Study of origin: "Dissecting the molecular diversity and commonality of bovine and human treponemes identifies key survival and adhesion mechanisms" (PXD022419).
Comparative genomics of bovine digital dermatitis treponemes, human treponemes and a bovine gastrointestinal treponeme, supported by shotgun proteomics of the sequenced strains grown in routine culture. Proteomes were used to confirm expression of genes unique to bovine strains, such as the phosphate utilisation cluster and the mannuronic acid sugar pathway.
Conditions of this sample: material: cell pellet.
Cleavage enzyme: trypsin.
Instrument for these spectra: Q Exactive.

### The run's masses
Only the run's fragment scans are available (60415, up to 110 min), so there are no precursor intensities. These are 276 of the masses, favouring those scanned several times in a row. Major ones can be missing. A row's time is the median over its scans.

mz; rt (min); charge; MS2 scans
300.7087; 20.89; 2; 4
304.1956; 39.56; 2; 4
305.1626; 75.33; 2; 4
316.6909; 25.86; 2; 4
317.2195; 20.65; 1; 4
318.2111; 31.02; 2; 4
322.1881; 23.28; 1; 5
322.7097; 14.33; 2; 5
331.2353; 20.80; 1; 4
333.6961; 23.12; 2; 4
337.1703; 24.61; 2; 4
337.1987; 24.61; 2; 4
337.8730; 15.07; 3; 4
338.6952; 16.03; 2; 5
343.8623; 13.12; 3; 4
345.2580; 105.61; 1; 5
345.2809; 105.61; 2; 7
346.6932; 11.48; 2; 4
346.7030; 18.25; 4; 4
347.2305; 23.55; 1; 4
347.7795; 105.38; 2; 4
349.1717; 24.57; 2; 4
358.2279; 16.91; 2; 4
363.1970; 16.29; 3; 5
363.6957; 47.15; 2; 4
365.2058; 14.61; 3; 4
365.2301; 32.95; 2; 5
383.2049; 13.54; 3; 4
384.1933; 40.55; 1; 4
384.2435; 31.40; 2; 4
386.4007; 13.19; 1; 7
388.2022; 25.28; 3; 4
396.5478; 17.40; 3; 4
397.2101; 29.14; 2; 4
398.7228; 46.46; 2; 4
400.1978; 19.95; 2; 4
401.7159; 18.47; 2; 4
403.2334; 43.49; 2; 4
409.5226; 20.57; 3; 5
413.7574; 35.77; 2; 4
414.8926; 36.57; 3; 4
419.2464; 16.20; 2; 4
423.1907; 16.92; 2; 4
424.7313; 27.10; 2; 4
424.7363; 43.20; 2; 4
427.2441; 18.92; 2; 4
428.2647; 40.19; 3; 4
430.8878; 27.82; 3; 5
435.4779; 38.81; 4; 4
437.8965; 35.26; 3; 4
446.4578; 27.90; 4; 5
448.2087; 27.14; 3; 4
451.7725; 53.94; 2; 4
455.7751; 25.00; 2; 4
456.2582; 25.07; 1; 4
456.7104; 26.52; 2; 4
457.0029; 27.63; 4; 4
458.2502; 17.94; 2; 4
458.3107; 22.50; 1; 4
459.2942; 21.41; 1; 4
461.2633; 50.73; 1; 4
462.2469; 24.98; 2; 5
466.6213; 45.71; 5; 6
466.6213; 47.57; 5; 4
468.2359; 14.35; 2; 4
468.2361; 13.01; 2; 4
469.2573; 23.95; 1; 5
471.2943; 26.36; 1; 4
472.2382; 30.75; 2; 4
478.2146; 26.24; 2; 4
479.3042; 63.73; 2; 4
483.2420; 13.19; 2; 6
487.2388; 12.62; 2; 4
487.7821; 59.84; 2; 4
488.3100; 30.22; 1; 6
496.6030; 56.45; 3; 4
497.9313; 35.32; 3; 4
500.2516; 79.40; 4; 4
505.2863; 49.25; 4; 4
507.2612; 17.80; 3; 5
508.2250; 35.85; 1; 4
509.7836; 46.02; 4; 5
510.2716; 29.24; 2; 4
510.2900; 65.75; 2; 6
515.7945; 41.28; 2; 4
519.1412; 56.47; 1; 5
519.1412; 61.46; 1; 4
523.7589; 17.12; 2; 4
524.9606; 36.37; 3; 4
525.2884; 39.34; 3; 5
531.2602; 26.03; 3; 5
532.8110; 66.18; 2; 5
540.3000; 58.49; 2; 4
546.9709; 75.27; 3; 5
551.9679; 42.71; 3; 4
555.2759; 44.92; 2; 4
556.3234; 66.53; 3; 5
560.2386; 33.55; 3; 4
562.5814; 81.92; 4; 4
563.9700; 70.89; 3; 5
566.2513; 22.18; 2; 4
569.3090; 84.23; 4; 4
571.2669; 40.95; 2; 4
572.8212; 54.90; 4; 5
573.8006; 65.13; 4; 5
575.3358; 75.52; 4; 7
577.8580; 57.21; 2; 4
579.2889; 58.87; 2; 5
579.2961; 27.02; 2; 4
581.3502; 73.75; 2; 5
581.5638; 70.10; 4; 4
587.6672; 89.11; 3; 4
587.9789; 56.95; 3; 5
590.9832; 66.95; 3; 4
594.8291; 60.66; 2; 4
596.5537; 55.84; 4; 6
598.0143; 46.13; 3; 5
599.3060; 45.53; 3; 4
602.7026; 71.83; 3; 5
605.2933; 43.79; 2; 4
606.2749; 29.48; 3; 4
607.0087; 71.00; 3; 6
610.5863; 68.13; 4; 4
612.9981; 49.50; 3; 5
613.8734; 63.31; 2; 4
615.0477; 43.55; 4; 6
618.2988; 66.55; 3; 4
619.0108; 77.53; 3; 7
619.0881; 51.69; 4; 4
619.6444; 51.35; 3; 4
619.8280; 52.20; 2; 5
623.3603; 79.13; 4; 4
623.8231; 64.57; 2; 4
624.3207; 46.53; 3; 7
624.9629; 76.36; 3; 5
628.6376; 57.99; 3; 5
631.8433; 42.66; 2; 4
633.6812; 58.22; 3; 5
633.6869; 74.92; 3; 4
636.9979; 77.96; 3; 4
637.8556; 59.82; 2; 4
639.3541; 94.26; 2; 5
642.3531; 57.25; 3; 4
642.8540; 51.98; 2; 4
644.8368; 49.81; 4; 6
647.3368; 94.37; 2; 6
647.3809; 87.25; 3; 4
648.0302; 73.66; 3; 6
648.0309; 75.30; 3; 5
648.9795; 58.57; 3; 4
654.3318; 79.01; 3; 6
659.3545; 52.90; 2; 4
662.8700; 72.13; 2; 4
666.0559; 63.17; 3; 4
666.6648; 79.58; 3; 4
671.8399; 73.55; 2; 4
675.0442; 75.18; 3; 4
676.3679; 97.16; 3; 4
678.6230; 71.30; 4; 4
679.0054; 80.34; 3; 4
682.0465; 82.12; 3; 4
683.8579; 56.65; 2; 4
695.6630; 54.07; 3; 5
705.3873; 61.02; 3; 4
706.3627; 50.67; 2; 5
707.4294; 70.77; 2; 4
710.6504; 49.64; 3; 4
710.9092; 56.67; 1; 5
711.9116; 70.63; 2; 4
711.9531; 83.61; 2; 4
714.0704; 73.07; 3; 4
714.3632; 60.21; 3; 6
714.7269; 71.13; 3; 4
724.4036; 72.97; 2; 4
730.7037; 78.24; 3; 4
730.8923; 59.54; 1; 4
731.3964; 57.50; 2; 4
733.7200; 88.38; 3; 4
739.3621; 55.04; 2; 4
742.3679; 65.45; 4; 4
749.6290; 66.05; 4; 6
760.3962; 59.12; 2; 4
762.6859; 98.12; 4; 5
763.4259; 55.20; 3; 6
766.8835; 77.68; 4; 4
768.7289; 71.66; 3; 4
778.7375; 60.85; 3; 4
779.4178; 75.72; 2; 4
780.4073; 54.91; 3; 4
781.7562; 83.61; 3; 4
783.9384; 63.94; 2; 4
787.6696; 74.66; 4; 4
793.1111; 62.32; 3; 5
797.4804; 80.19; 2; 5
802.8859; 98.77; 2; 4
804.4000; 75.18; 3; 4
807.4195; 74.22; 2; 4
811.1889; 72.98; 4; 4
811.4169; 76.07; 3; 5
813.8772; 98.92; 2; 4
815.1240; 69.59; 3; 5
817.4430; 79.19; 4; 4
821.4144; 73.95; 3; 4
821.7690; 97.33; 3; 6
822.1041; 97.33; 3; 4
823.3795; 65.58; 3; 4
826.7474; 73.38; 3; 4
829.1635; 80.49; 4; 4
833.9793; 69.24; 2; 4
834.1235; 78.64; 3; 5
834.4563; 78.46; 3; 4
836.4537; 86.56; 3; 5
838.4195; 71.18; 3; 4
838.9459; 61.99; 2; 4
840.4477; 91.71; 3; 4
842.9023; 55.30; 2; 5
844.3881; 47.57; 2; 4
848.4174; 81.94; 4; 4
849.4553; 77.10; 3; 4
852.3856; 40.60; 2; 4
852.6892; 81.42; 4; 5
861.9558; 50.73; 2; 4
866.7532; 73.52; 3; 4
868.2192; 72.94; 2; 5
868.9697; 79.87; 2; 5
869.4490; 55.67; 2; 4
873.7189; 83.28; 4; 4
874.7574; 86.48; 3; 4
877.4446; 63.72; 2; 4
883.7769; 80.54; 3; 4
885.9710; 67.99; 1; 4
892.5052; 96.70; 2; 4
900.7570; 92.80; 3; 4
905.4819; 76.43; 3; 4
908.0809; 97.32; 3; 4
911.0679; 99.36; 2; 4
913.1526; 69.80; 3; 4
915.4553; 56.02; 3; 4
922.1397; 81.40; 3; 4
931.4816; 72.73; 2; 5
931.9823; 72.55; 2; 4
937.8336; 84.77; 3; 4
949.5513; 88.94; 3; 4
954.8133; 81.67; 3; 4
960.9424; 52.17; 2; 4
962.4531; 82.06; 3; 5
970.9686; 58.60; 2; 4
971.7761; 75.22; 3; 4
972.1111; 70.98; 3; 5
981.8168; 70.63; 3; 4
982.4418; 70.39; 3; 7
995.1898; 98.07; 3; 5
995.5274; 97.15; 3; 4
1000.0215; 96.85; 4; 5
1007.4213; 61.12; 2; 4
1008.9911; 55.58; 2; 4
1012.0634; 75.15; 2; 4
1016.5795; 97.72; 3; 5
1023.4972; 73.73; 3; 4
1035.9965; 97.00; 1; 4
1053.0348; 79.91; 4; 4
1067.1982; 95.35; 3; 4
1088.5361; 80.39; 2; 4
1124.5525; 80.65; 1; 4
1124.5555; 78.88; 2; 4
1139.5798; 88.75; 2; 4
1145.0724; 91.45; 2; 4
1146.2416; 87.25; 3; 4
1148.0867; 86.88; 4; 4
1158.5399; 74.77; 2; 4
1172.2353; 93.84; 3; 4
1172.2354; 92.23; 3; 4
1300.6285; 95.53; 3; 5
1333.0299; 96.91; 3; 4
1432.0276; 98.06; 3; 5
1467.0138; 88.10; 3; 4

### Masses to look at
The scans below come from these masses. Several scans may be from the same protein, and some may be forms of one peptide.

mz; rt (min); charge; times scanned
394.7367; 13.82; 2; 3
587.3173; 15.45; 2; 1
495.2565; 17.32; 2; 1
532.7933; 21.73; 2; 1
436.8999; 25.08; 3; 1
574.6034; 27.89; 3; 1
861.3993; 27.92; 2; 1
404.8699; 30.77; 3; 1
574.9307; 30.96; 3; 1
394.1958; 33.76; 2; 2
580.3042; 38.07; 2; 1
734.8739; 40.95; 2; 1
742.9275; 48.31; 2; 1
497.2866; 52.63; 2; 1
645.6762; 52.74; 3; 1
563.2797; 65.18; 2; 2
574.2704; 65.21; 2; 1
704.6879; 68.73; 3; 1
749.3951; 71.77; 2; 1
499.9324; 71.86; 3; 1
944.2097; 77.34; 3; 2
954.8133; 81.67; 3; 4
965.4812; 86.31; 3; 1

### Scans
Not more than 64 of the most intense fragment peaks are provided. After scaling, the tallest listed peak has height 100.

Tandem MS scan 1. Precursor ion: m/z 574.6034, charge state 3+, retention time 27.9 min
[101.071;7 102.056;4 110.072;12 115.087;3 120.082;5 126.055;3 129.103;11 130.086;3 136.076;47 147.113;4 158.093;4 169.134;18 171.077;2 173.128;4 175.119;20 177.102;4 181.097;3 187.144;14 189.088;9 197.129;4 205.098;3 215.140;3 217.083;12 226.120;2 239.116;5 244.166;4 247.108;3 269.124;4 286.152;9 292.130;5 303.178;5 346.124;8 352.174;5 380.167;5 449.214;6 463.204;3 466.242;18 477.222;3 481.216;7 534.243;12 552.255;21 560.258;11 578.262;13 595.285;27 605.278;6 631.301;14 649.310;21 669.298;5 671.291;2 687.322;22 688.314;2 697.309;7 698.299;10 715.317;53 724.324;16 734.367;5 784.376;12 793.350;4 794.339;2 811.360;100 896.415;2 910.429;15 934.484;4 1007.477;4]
Explained peaks:
* 811.36 = y6
* 715.32 = b7
* 136.08 = immonium Y
* 595.29 = y4
* 687.32 = a7
* 552.26 = b6
* 175.12 = y1
* 169.13 = int PV-CO
* 466.24 = y3
* 724.32 = y5
* 910.43 = y7
* 578.26 = y4-NH3
* 217.08 = int SE
* 534.24 = b6-H2O
* 110.07 = immonium H
* 286.15 = y2-NH3
* 189.09 = int SE-CO
* 346.12 = int SEE
* 481.22 = b5
* 101.07 = a2
* 697.31 = b7-H2O
* 449.21 = y3-NH3
* 292.13 = int YQ
* 352.17 = a4
* 239.12 = int HT
* 380.17 = b4
* 303.18 = y2
* 197.13 = int PV
* 158.09 = y1-NH3
* 1007.48 = y8
* 793.35 = y6-H2O
* 102.06 = immonium E
* 463.20 = b5-H2O
* 794.34 = y6-NH3
Rank 1: GANHTAYPVSEEYQR, probability 99%

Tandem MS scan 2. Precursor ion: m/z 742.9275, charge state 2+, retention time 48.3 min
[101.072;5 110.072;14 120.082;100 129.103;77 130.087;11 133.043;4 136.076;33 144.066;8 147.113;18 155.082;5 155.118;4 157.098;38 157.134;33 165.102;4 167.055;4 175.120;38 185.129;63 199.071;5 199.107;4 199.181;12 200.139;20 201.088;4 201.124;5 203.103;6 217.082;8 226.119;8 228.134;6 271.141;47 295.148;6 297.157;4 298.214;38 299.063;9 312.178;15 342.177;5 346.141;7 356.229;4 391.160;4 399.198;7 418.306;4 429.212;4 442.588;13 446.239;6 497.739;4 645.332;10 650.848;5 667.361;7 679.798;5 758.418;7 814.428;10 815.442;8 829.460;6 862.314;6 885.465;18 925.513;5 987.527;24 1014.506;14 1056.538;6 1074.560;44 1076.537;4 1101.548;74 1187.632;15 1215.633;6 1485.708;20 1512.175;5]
Explained peaks:
* 185.13 = b2
* 1074.56 = y11
* 175.12 = y1
* 298.21 = b3
* 157.13 = a2
* 987.53 = y10
* 645.33 = y6
* 758.42 = y7
* 446.24 = y4
* 1056.54 = y11-H2O
* 829.46 = y8
* 101.07 = immonium Q
* 342.18 = y3-NH3
* 429.21 = y4-NH3
Rank 1: AILISGTALAQSPSR, probability 99%

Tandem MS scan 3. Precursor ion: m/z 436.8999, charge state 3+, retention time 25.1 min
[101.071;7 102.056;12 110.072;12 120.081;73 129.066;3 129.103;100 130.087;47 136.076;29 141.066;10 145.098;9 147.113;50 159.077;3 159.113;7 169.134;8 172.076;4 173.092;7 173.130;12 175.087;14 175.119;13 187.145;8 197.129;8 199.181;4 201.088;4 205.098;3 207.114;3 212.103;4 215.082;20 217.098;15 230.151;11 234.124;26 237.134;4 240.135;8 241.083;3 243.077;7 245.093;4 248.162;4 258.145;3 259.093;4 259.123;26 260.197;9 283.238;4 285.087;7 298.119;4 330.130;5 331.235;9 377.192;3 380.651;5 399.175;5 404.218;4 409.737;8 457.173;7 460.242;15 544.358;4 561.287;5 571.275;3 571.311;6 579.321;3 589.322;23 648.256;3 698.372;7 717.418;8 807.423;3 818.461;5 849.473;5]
Explained peaks:
* 129.10 = y1-H2O
* 120.08 = immonium F
* 147.11 = y1
* 130.09 = y1-NH3
* 234.12 = a2
* 589.32 = y5
* 102.06 = immonium E
* 260.20 = y2
* 331.24 = y3
* 717.42 = y6
* 409.74 = y7++
* 571.31 = y5-H2O
* 818.46 = y7
* 330.13 = int EEA
* 245.09 = b2-NH3
Rank 1: NFGTATKEEAIK, probability 99%

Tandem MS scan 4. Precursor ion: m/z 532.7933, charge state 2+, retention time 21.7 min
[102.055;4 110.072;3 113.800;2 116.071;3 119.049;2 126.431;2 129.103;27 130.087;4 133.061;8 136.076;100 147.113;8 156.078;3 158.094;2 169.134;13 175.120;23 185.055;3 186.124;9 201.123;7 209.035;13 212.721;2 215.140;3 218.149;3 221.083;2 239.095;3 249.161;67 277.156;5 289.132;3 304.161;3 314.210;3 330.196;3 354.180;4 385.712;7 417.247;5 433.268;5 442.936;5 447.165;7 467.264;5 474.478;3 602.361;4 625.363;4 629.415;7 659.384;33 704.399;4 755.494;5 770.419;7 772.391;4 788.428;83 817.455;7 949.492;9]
Explained peaks:
* 136.08 = immonium Y
* 788.43 = y7
* 249.16 = a2
* 659.38 = y6
* 175.12 = y1
* 186.12 = int GK
* 770.42 = y7-H2O
* 385.71 = y7-H2O++
* 417.25 = y3
* 277.16 = b2
* 602.36 = y5
* 102.06 = immonium E
* 304.16 = y2
* 330.20 = y6++
* 158.09 = y1-NH3
Rank 1: YIEGGKIER, probability 99%

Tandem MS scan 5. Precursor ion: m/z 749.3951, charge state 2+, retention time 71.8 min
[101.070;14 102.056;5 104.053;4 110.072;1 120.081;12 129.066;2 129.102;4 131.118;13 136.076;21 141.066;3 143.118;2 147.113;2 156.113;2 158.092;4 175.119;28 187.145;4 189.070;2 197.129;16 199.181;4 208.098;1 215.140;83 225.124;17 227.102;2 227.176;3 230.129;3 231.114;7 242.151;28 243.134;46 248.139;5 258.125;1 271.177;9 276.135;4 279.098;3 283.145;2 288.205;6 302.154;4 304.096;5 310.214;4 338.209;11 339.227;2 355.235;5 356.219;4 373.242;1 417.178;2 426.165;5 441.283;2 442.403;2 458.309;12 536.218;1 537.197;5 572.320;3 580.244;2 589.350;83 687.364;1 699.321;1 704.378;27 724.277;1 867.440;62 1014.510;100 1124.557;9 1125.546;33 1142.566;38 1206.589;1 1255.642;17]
Explained peaks:
* 1014.51 = y8
* 589.35 = y5
* 215.14 = a2
* 867.44 = y7
* 243.13 = b2
* 1142.57 = y9
* 1125.55 = y9-NH3
* 242.15 = int LQ
* 175.12 = y1
* 704.38 = y6
* 136.08 = immonium Y
* 1255.64 = y10
* 225.12 = b2-H2O
* 101.07 = immonium Q
* 458.31 = y4
* 120.08 = immonium F
* 338.21 = b3-H2O
* 1124.56 = y9-H2O
* 271.18 = y2-NH3
* 288.21 = y2
* 304.10 = int DMG
* 426.17 = int FYD
* 355.24 = int LLQ
* 248.14 = int QF-CO
* 102.06 = a1
* 199.18 = int LL-CO
* 276.14 = int QF
* 158.09 = y1-NH3
* 104.05 = immonium M
* 302.15 = int MGI
* 356.22 = b3
* 227.18 = int LL
* 572.32 = y5-NH3
* 279.10 = int YD
* 417.18 = int DMGI
* 441.28 = y4-NH3
* 189.07 = int MG
Rank 1: ELLQFYDMGIIR, probability 99%

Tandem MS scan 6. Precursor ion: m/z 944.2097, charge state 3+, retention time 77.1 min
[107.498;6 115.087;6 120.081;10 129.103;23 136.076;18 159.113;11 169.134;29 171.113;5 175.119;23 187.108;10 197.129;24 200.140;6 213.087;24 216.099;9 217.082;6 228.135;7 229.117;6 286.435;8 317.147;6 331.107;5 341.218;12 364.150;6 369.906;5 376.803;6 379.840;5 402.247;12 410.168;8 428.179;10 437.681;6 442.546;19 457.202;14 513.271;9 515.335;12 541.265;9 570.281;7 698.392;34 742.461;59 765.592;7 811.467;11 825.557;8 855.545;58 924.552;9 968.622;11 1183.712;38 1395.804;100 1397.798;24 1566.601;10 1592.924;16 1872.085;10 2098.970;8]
Explained peaks:
* 1395.80 = y12
* 742.46 = y6
* 855.55 = y7
* 1183.71 = y10
* 698.39 = b6
* 169.13 = int PV-CO
* 213.09 = int PD
* 197.13 = int PV
* 175.12 = y1
* 457.20 = int NDNI
* 341.22 = int NII
* 402.25 = y3
* 515.34 = y4
* 968.62 = y8
* 811.47 = b7
* 159.11 = int SV-CO
* 428.18 = int PDSQ
* 187.11 = int SV
* 541.27 = int PDSQL
* 924.55 = b8
* 216.10 = int SQ
* 228.14 = int NI
* 200.14 = int NI-CO
* 229.12 = int VE
Rank 1: LKNDNIIISVEPVPDSQLINILNLR, probability 90%

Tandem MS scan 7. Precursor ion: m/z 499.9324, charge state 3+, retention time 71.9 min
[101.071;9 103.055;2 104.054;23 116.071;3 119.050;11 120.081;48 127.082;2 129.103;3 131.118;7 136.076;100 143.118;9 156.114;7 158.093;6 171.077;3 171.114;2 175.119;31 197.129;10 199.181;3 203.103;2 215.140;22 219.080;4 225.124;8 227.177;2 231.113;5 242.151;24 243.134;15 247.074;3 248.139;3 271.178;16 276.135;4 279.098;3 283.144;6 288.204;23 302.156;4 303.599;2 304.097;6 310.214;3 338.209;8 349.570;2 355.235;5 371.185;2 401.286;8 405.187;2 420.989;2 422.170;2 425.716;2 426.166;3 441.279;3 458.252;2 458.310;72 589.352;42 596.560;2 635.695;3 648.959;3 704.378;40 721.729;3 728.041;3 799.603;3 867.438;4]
The same neutral mass as scan 5, in a different charge state and at about the same time. The peaks in common include scan 5's b2, y1, y2, y4, y5, y6 and y7.
Explained peaks:
* 136.08 = immonium Y
* 458.31 = y4
* 120.08 = immonium F
* 589.35 = y5
* 704.38 = y6
* 175.12 = y1
* 242.15 = int LQ
* 288.20 = y2
* 104.05 = immonium M
* 215.14 = a2
* 271.18 = y2-NH3
* 243.13 = b2
* 143.12 = int GI-CO
* 101.07 = immonium Q
* 225.12 = b2-H2O
* 401.29 = y3
* 338.21 = b3-H2O
* 158.09 = y1-NH3
* 304.10 = int DMG
* 355.24 = int LLQ
* 867.44 = y7
* 302.16 = int MGI
* 219.08 = int DM-CO
* 276.14 = int QF
* 279.10 = int YD
* 441.28 = y4-NH3
* 426.17 = int FYD
* 199.18 = int LL-CO
* 248.14 = int QF-CO
* 247.07 = int DM
* 425.72 = y7-NH3++
* 227.18 = int LL
* 171.11 = int GI
Rank 1: ELLQFYDMGIIR, probability 99%

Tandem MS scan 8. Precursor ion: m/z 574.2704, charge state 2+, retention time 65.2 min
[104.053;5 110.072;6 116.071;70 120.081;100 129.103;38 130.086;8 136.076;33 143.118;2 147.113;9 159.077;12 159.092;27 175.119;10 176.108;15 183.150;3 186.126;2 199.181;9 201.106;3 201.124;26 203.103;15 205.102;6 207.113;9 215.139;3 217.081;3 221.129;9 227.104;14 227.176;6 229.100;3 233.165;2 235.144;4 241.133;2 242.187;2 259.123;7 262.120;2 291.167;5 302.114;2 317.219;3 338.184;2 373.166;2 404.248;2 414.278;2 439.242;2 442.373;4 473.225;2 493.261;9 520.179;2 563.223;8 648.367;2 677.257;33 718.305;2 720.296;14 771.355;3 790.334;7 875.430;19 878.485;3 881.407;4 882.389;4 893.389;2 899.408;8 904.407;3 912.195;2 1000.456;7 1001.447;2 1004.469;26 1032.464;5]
Explained peaks:
* 120.08 = immonium F
* 116.07 = y1
* 136.08 = immonium Y
* 677.26 = b5
* 1004.47 = a8
* 227.10 = y2-H2O
* 221.13 = a2
* 199.18 = int IL-CO
* 899.41 = y7
* 1000.46 = y8
* 790.33 = b6
* 227.18 = int IL
* 1032.46 = b8
* 882.39 = y7-NH3
* 881.41 = y7-H2O
* 771.36 = y6
Rank 1: FTQYDILEP with a sodium ion in place of a proton (+21.982 Da); the site is not settled, probability 90%

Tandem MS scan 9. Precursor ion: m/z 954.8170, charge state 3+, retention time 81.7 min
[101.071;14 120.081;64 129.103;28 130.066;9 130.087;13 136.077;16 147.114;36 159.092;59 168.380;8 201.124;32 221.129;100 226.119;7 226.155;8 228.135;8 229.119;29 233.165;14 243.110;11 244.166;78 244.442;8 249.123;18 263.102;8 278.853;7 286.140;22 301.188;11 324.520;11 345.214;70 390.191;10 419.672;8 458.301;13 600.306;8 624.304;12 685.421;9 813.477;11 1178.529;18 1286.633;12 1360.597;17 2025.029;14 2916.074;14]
Explained peaks:
* 221.13 = a2
* 244.17 = y2
* 345.21 = y3
* 120.08 = immonium F
* 159.09 = immonium W
* 147.11 = y1
* 201.12 = int LS
* 229.12 = int DL
* 129.10 = y1-H2O
* 1178.53 = b10
* 249.12 = b2
* 101.07 = immonium Q
* 130.09 = y1-NH3
* 458.30 = y4
* 243.11 = int QN
* 813.48 = y7
* 685.42 = y6
* 228.14 = int VQ
* 226.16 = y2-H2O
* 263.10 = int FD
Rank 1: TFNPTAHFFDLSQEEWVQNLITPK, probability 90%

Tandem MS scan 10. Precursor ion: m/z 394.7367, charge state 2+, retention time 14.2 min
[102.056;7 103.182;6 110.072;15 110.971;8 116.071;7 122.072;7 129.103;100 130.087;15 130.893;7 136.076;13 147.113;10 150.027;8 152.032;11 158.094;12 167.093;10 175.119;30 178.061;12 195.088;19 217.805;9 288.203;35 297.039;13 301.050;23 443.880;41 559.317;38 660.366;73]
Explained peaks:
* 660.37 = y6
* 559.32 = y5
* 288.20 = y2
* 175.12 = y1
* 158.09 = y1-NH3
* 102.06 = immonium E
Rank 1: KTAAELR, probability 98%

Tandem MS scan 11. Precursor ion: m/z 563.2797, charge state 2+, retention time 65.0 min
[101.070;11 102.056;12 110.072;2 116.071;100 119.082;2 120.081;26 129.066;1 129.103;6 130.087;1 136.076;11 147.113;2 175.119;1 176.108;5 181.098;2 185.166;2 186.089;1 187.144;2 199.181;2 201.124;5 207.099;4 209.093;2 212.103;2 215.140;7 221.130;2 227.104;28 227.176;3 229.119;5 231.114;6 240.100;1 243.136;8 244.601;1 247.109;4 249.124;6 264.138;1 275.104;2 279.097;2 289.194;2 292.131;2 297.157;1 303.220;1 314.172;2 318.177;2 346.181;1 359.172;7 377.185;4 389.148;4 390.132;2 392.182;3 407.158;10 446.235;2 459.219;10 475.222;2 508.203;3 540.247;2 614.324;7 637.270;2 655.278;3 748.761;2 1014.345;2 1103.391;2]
Explained peaks:
* 116.07 = y1
* 227.10 = y2-H2O
* 120.08 = immonium F
* 102.06 = immonium E
* 101.07 = immonium Q
* 136.08 = immonium Y
* 407.16 = int QYD
* 243.14 = int LE
* 215.14 = int LE-CO
* 359.17 = b3-H2O
* 231.11 = b2-H2O
* 249.12 = b2
* 201.12 = int DI-CO
* 229.12 = int DI
* 377.19 = b3
* 508.20 = int TQYD
* 392.18 = int YDI
* 655.28 = b5
* 227.18 = int IL
* 199.18 = int IL-CO
* 221.13 = a2
* 279.10 = int YD
* 637.27 = b5-H2O
* 540.25 = b4
* 292.13 = int QY
* 264.14 = int QY-CO
Rank 1: FTQYDILEP, probability 95%

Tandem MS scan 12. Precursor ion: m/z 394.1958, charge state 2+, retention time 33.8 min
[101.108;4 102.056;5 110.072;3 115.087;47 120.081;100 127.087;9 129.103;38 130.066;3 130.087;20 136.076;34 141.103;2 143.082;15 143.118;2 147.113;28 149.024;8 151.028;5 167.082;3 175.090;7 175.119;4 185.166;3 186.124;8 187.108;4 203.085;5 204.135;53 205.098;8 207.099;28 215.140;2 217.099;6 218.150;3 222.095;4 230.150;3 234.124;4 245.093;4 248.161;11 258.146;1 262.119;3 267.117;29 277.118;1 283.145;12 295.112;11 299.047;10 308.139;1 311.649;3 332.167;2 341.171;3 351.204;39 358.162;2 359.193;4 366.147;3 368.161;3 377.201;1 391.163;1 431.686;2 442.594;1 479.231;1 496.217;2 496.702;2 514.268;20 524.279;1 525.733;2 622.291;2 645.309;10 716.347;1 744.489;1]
Explained peaks:
* 120.08 = immonium F
* 204.14 = y2
* 115.09 = a2
* 351.20 = y3
* 129.10 = y1-H2O
* 136.08 = immonium Y
* 267.12 = int MY-CO
* 147.11 = y1
* 130.09 = y1-NH3
* 514.27 = y4
* 143.08 = b2
* 295.11 = int MY
* 645.31 = y5
* 205.10 = int FG
* 186.12 = y2-H2O
* 175.09 = int AM-CO
* 203.09 = int AM
* 187.11 = y2-NH3
* 101.11 = immonium K
* 366.15 = int AMY
* 368.16 = int YFG
* 716.35 = y6
Rank 1: AAMYFGK, probability 99%

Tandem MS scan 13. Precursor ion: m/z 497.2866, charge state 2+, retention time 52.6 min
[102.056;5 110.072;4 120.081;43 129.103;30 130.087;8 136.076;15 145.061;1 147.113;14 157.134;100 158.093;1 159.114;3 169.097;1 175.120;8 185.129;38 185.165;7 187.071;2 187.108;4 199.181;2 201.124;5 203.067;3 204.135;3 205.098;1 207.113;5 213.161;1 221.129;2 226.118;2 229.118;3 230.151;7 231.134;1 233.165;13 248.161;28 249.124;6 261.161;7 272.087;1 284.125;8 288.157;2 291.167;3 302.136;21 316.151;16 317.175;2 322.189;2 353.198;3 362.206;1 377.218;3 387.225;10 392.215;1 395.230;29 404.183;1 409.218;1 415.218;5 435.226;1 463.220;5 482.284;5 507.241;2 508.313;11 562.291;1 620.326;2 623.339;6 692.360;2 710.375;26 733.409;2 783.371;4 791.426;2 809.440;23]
Explained peaks:
* 157.13 = a2
* 120.08 = immonium F
* 185.13 = b2
* 129.10 = y1-H2O
* 395.23 = y3
* 248.16 = y2
* 710.38 = y6
* 809.44 = y7
* 302.14 = int VSD
* 316.15 = int SDI
* 147.11 = y1
* 233.17 = int IF-CO
* 508.31 = y4
* 284.13 = int VSD-H2O
* 130.09 = y1-NH3
* 230.15 = y2-H2O
* 261.16 = int IF
* 185.17 = int LV-CO
* 623.34 = y5
* 249.12 = int FT
* 415.22 = int LVSD
* 463.22 = int SDIF
* 201.12 = int DI-CO
* 187.11 = int VS
* 377.22 = y3-H2O
* 159.11 = int VS-CO
* 229.12 = int DI
* 203.07 = int SD
* 791.43 = y7-H2O
* 221.13 = int FT-CO
* 692.36 = y6-H2O
* 362.21 = int IFT
* 213.16 = int LV
* 231.13 = y2-NH3
* 169.10 = int VS-H2O
Rank 1: ALVSDIFTK, probability 99%

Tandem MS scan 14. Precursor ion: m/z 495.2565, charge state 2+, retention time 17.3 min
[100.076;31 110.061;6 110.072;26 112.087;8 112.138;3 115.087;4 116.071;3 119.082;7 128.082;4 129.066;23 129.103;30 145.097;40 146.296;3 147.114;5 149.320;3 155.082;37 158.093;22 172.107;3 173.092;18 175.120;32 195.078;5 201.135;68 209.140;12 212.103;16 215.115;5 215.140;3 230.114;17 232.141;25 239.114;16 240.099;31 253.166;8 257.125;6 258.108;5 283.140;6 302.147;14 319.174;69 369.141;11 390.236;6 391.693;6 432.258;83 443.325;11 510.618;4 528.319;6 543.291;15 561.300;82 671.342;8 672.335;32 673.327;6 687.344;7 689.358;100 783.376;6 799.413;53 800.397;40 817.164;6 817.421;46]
Explained peaks:
* 689.36 = y6
* 432.26 = y4
* 561.30 = y5
* 319.17 = y3
* 799.41 = y7-H2O
* 817.42 = y7
* 145.10 = a2
* 800.40 = y7-NH3
* 155.08 = b2-H2O
* 672.34 = y6-NH3
* 175.12 = y1
* 240.10 = int QE-H2O
* 232.14 = y2
* 158.09 = y1-NH3
* 173.09 = b2
* 230.11 = int TQ
* 212.10 = int TQ-H2O
* 543.29 = y5-H2O
* 302.15 = y3-NH3
* 112.09 = immonium R-NH3
* 671.34 = b6
* 283.14 = b3-H2O
* 257.13 = int QQ
* 258.11 = int QE
* 215.12 = y2-NH3
Rank 1: ATQQELSGR, probability 99%

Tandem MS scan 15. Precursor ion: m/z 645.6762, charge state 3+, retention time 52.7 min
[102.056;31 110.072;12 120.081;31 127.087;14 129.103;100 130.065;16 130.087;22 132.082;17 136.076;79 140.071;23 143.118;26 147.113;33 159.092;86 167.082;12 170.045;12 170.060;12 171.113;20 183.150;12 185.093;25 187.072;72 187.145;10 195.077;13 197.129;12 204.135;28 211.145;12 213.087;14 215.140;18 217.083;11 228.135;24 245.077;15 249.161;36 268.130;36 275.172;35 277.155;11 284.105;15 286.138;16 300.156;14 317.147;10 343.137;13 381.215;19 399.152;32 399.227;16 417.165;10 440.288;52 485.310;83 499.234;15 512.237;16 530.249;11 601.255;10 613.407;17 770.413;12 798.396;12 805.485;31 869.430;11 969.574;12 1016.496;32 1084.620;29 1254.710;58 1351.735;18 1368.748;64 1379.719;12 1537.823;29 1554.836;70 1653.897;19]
Explained peaks:
* 129.10 = y1-H2O
* 440.29 = y4
* 147.11 = y1
* 102.06 = immonium E
* 143.12 = a2
* 228.14 = b3
* 130.09 = y1-NH3
* 171.11 = b2
* 110.07 = immonium H
Rank 1: IGGITDELDEHLTTPPVK, probability 60% or something unlisted, probability 40%
Probably co-isolated: ETGELPSTLVWNGLDNNKKPLAGK, 4+, precursor 646.10. Ions: y2 204.14, y3 275.17, b4 417.17, y5 485.31, b5 530.25, y6 613.41, y12 1254.71, y14 1554.84, y15 1653.90

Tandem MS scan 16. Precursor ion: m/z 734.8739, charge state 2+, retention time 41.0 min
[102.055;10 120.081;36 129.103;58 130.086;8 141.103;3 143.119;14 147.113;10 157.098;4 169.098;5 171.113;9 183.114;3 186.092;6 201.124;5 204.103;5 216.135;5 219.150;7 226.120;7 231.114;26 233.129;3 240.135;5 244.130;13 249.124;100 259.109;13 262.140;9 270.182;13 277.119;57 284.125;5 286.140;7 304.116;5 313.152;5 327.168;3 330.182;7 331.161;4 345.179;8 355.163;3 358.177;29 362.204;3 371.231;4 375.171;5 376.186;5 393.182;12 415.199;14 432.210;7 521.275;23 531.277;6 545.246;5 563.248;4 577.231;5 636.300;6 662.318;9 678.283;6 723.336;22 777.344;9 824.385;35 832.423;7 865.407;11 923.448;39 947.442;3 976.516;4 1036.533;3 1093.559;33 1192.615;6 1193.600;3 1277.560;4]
Explained peaks:
* 249.12 = a2
* 129.10 = y1-H2O
* 277.12 = b2
* 923.45 = y8
* 120.08 = immonium F
* 824.39 = y7
* 1093.56 = y10
* 358.18 = b3-H2O
* 521.28 = y4
* 723.34 = y6
* 143.12 = int GI-CO
* 415.20 = b4-H2O
* 259.11 = b2-H2O
* 244.13 = y2-H2O
* 270.18 = int VGI
* 393.18 = y3
* 102.06 = a1
* 147.11 = y1
* 262.14 = y2
* 171.11 = int GI
* 130.09 = y1-NH3
* 432.21 = int TSDK
* 636.30 = y5
* 1192.62 = y11
* 201.12 = int VT
* 376.19 = b3
* 304.12 = int TSD
* 375.17 = y3-H2O
* 313.15 = int SDK-H2O
* 331.16 = int SDK
* 371.23 = int GIVT
* 157.10 = int VG
* 1036.53 = y9
* 183.11 = int VT-H2O
Rank 1: EFVGIVTSDKMDK, probability 90% or EFVGLVTSDKMDK, probability 10%

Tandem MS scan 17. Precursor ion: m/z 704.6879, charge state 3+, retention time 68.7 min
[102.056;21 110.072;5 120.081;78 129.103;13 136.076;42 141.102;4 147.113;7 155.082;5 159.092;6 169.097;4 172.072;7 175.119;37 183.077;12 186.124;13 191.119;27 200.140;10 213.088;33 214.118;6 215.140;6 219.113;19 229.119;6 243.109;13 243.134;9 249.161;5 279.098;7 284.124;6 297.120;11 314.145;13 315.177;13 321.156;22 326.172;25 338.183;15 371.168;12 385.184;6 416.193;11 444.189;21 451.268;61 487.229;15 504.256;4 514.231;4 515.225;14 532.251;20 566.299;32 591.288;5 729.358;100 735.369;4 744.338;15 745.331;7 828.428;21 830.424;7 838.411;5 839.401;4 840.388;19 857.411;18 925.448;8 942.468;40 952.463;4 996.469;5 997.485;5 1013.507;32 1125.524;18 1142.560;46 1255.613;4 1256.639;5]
Explained peaks:
* 729.36 = y5
* 120.08 = immonium F
* 451.27 = y3
* 1142.56 = y9
* 136.08 = immonium Y
* 942.47 = y7
* 175.12 = y1
* 213.09 = int PD
* 566.30 = y4
* 1013.51 = y8
* 191.12 = a2
* 326.17 = int PDL
* 321.16 = y2-NH3
* 102.06 = immonium E
* 444.19 = b5-NH3
* 828.43 = y6
* 532.25 = b6
* 219.11 = b2
* 840.39 = b9-NH3
* 857.41 = b9
* 1125.52 = y9-NH3
* 338.18 = y2
* 744.34 = b8
* 515.23 = b6-NH3
* 186.12 = int NV-CO
* 243.11 = int AGN
* 314.15 = int AAGN
* 243.13 = int IE
* 925.45 = y7-NH3
* 279.10 = int YD
* 172.07 = int GN
* 214.12 = int NV
* 229.12 = int DL
* 284.12 = int APD
* 215.14 = int IE-CO
* 996.47 = y8-NH3
* 504.26 = a6
* 169.10 = int AP
* 839.40 = b9-H2O
* 141.10 = int AP-CO
Rank 1: FAAGNAPDLIEANVYDIYR, probability 99%

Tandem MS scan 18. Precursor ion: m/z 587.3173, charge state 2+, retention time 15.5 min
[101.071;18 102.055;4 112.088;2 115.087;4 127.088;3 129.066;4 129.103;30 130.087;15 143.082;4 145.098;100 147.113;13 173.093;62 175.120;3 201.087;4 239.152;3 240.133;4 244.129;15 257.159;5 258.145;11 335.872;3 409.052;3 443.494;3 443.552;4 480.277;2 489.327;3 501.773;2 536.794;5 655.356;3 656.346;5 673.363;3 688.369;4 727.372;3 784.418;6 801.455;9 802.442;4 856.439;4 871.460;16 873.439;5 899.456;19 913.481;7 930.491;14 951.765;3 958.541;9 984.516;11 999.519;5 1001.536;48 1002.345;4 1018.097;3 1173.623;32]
Explained peaks:
* 145.10 = a2
* 173.09 = b2
* 1001.54 = y8
* 1173.62 = prec
* 129.10 = y1-H2O
* 899.46 = b8
* 101.07 = immonium Q
* 871.46 = a8
* 244.13 = b3
* 130.09 = y1-NH3
* 930.49 = y7
* 147.11 = y1
* 258.15 = y2-NH3
* 984.52 = y8-NH3
* 801.46 = y6
* 913.48 = y7-NH3
* 536.79 = y9++
* 257.16 = y2-H2O
* 115.09 = int AA-CO
* 201.09 = int AE
* 688.37 = y5
* 143.08 = int AA
* 102.06 = immonium E
* 112.09 = immonium R-NH3
Rank 1: TAAELRQEQK, probability 99%

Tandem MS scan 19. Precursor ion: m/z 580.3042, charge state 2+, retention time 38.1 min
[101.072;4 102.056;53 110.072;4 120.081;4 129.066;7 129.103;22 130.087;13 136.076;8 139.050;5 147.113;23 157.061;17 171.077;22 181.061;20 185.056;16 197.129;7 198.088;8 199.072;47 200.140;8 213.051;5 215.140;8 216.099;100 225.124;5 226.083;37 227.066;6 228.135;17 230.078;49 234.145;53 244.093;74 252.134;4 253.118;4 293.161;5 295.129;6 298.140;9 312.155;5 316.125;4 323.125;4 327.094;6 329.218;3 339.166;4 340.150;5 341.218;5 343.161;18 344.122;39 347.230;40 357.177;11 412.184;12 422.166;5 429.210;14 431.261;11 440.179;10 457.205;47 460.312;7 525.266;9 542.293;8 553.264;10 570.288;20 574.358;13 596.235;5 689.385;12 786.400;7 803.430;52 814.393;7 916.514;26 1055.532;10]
Explained peaks:
* 216.10 = a2
* 244.09 = b2
* 102.06 = immonium E
* 234.15 = y2
* 803.43 = y7
* 230.08 = int ND
* 457.21 = int INDN
* 347.23 = y3
* 344.12 = int NDN
* 226.08 = b2-H2O
* 916.51 = y8
* 147.11 = y1
* 129.10 = y1-H2O
* 343.16 = int IND
* 228.14 = int IN
* 130.09 = y1-NH3
* 574.36 = y5
* 689.39 = y6
* 357.18 = b3
* 200.14 = int IN-CO
* 460.31 = y4
* 786.40 = y7-NH3
* 227.07 = b2-NH3
* 341.22 = int NIL
* 340.15 = b3-NH3
* 339.17 = b3-H2O
* 329.22 = y3-H2O
Rank 1: NEINDNILSK, probability 99%

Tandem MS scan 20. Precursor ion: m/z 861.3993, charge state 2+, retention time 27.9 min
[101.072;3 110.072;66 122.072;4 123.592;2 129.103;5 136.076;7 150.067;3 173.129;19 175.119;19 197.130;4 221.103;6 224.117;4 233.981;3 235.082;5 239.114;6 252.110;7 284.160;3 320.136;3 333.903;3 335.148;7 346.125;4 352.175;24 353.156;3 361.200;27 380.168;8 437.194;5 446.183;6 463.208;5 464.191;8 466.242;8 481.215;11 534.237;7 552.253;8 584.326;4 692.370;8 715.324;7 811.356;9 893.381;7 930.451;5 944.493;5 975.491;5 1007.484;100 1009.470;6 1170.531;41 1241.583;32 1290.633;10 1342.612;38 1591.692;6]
Same neutral mass as scan 1, in a different charge state and at about the same time. Recurring here: scan 1's b4, b5, b6, b7, y1, y3, y6 and y8.
Explained peaks:
* 1007.48 = y8
* 110.07 = immonium H
* 1170.53 = y9
* 1342.61 = y11
* 1241.58 = y10
* 352.18 = a4
* 175.12 = y1
* 481.22 = b5
* 811.36 = y6
* 552.25 = b6
* 466.24 = y3
* 464.19 = b5-NH3
* 380.17 = b4
* 252.11 = int NH
* 136.08 = immonium Y
* 715.32 = b7
* 335.15 = int NHT-H2O
* 534.24 = b6-H2O
* 239.11 = int HT
* 221.10 = int HT-H2O
* 463.21 = b5-H2O
* 346.13 = int SEE
* 197.13 = int PV
* 353.16 = int NHT
* 284.16 = int PVS
* 101.07 = a2
Rank 1: GANHTAYPVSEEYQR, probability 99%

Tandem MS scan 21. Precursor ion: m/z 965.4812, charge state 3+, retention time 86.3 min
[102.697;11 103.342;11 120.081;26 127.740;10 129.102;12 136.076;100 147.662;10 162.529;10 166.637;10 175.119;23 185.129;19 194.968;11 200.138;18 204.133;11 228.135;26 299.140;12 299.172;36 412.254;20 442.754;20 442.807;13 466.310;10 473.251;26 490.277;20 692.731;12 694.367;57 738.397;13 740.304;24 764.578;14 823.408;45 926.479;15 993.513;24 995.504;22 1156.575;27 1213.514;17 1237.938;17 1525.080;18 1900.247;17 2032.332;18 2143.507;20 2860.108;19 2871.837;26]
Explained peaks:
* 136.08 = immonium Y
* 694.37 = y6
* 823.41 = y7
* 299.17 = b3
* 1156.58 = y10
* 228.14 = int LN
* 120.08 = immonium F
* 473.25 = y4-NH3
* 993.51 = y9
* 175.12 = y1
* 490.28 = y4
* 412.25 = b4
* 185.13 = b2
* 200.14 = int LN-CO
Rank 1: ALNILSGQEMQNIYYYGIEGFPAFR, probability 90%

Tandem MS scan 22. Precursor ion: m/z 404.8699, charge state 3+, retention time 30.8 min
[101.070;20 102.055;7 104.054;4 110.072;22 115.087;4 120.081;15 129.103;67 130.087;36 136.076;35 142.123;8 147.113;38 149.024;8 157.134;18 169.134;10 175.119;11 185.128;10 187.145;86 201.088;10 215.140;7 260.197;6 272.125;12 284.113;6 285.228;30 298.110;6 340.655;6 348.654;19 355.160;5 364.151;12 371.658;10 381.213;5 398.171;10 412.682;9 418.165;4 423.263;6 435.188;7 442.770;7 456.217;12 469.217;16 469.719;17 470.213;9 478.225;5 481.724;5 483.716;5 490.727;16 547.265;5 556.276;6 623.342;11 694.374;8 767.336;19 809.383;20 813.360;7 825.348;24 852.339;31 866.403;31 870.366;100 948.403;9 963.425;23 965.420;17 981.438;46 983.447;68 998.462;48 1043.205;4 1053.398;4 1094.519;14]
Explained peaks:
* 983.45 = y8
* 129.10 = y1-H2O
* 147.11 = y1
* 130.09 = y1-NH3
* 136.08 = immonium Y
* 866.40 = b7
* 469.72 = b8++ isotope
* 469.22 = b8++
* 1094.52 = y9-NH3
* 623.34 = y5
* 694.37 = y6
* 102.06 = immonium E
* 556.28 = y9++
* 547.27 = y9-H2O++
* 483.72 = y8-NH3++
Rank 1: TKEC[Carbamidomethyl]AYLAEK, probability 90%

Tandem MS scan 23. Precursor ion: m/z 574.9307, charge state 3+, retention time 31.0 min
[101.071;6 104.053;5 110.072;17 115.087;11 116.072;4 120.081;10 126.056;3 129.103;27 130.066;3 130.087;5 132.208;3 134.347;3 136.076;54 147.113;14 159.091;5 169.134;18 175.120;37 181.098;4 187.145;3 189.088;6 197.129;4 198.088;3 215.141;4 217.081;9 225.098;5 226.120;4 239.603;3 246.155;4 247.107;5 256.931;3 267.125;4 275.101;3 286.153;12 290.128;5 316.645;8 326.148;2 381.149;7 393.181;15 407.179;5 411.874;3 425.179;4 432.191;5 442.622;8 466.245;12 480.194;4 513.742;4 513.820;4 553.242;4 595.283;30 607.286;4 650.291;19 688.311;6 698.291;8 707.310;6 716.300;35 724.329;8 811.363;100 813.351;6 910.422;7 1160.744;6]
Against scan 1, the neutral mass is about 0.98 Da heavier. The peaks in common include that scan's y1, y3, y4, y5, y6 and y7. Shifted by that mass: that scan's b4 to 381.15, b6 to 553.24, b7 to 716.30.
Explained peaks:
* 811.36 = y6
* 136.08 = immonium Y
* 175.12 = y1
* 716.30 = b7
* 595.28 = y4
* 169.13 = int PV-CO
* 110.07 = immonium H
* 286.15 = y2-NH3
* 466.25 = y3
* 217.08 = int SE
* 698.29 = b7-H2O
* 724.33 = y5
* 381.15 = b4
* 910.42 = y7
* 813.35 = b8
* 707.31 = y5-NH3
* 189.09 = int SE-CO
* 101.07 = a2
* 407.18 = b8++
* 553.24 = b6
* 197.13 = int PV
* 425.18 = int AN[Deamidated]HT
Rank 1: GAN[Deamidated]HTAYPVSEEYQR, probability 90%

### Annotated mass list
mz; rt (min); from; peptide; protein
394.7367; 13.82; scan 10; KTAAELR; fliL
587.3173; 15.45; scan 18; TAAELRQEQK; fliL
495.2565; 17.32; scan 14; ATQQELSGR; fliL
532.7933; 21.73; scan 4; YIEGGKIER; ABC transporter, solute-binding protein (A0A0B7H1U7)
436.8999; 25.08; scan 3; NFGTATKEEAIK; ABC transporter, solute-binding protein (A0A0B7H1U7)
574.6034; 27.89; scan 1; GANHTAYPVSEEYQR; fliL
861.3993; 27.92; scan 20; GANHTAYPVSEEYQR; fliL
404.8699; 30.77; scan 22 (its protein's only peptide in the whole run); TKEC[Carbamidomethyl]AYLAEK; Uncharacterized protein (A0A1H9G540) (rests on one peptide)
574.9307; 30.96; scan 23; GAN[Deamidated]HTAYPVSEEYQR; fliL
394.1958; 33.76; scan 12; AAMYFGK; ABC transporter, solute-binding protein (A0A0B7H1U7)
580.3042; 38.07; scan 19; NEINDNILSK; fliL
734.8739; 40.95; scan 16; EFVGIVTSDKMDK; rpsQ
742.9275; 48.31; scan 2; AILISGTALAQSPSR; iolC
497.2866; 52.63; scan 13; ALVSDIFTK; ABC transporter, solute-binding protein (A0A0B7H1U7)
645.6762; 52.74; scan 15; IGGITDELDEHLTTPPVK (uncertain); fliL, if the peptide is right
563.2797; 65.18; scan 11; FTQYDILEP; fliL
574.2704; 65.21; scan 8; FTQYDILEP + a sodium ion in place of a proton (+21.982 Da) (site open); fliL
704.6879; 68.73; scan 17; FAAGNAPDLIEANVYDIYR; ABC transporter, solute-binding protein (A0A0B7H1U7)
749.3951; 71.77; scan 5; ELLQFYDMGIIR; fliL
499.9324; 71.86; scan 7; ELLQFYDMGIIR; fliL
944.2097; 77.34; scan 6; LKNDNIIISVEPVPDSQLINILNLR; ABC transporter, solute-binding protein (A0A0B7H1U7)
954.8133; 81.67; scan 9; TFNPTAHFFDLSQEEWVQNLITPK; ABC transporter, solute-binding protein (A0A0B7H1U7)
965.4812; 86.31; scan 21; ALNILSGQEMQNIYYYGIEGFPAFR; ABC transporter, solute-binding protein (A0A0B7H1U7)

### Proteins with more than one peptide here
- Scans 1, 5, 7, 8, 10, 11, 14, 18, 19, 20 and 23: 7 peptides of Flagellar protein FliL (fliL, Q56333, Treponema phagedenis). These scans cover residues 61-75, 79-90, 115-123, 138-148, 155-164 and 172-180 of its 180 residues. Scan 15 may belong here too.
- Scans 3, 4, 6, 9, 12, 13, 17 and 21: 8 peptides of ABC transporter, solute-binding protein (FUT82_12855, A0A0B7H1U7, Treponema phagedenis). These scans cover residues 56-123, 195-203, 249-260, 267-273, 327-351 and 369-377 of its 428 residues.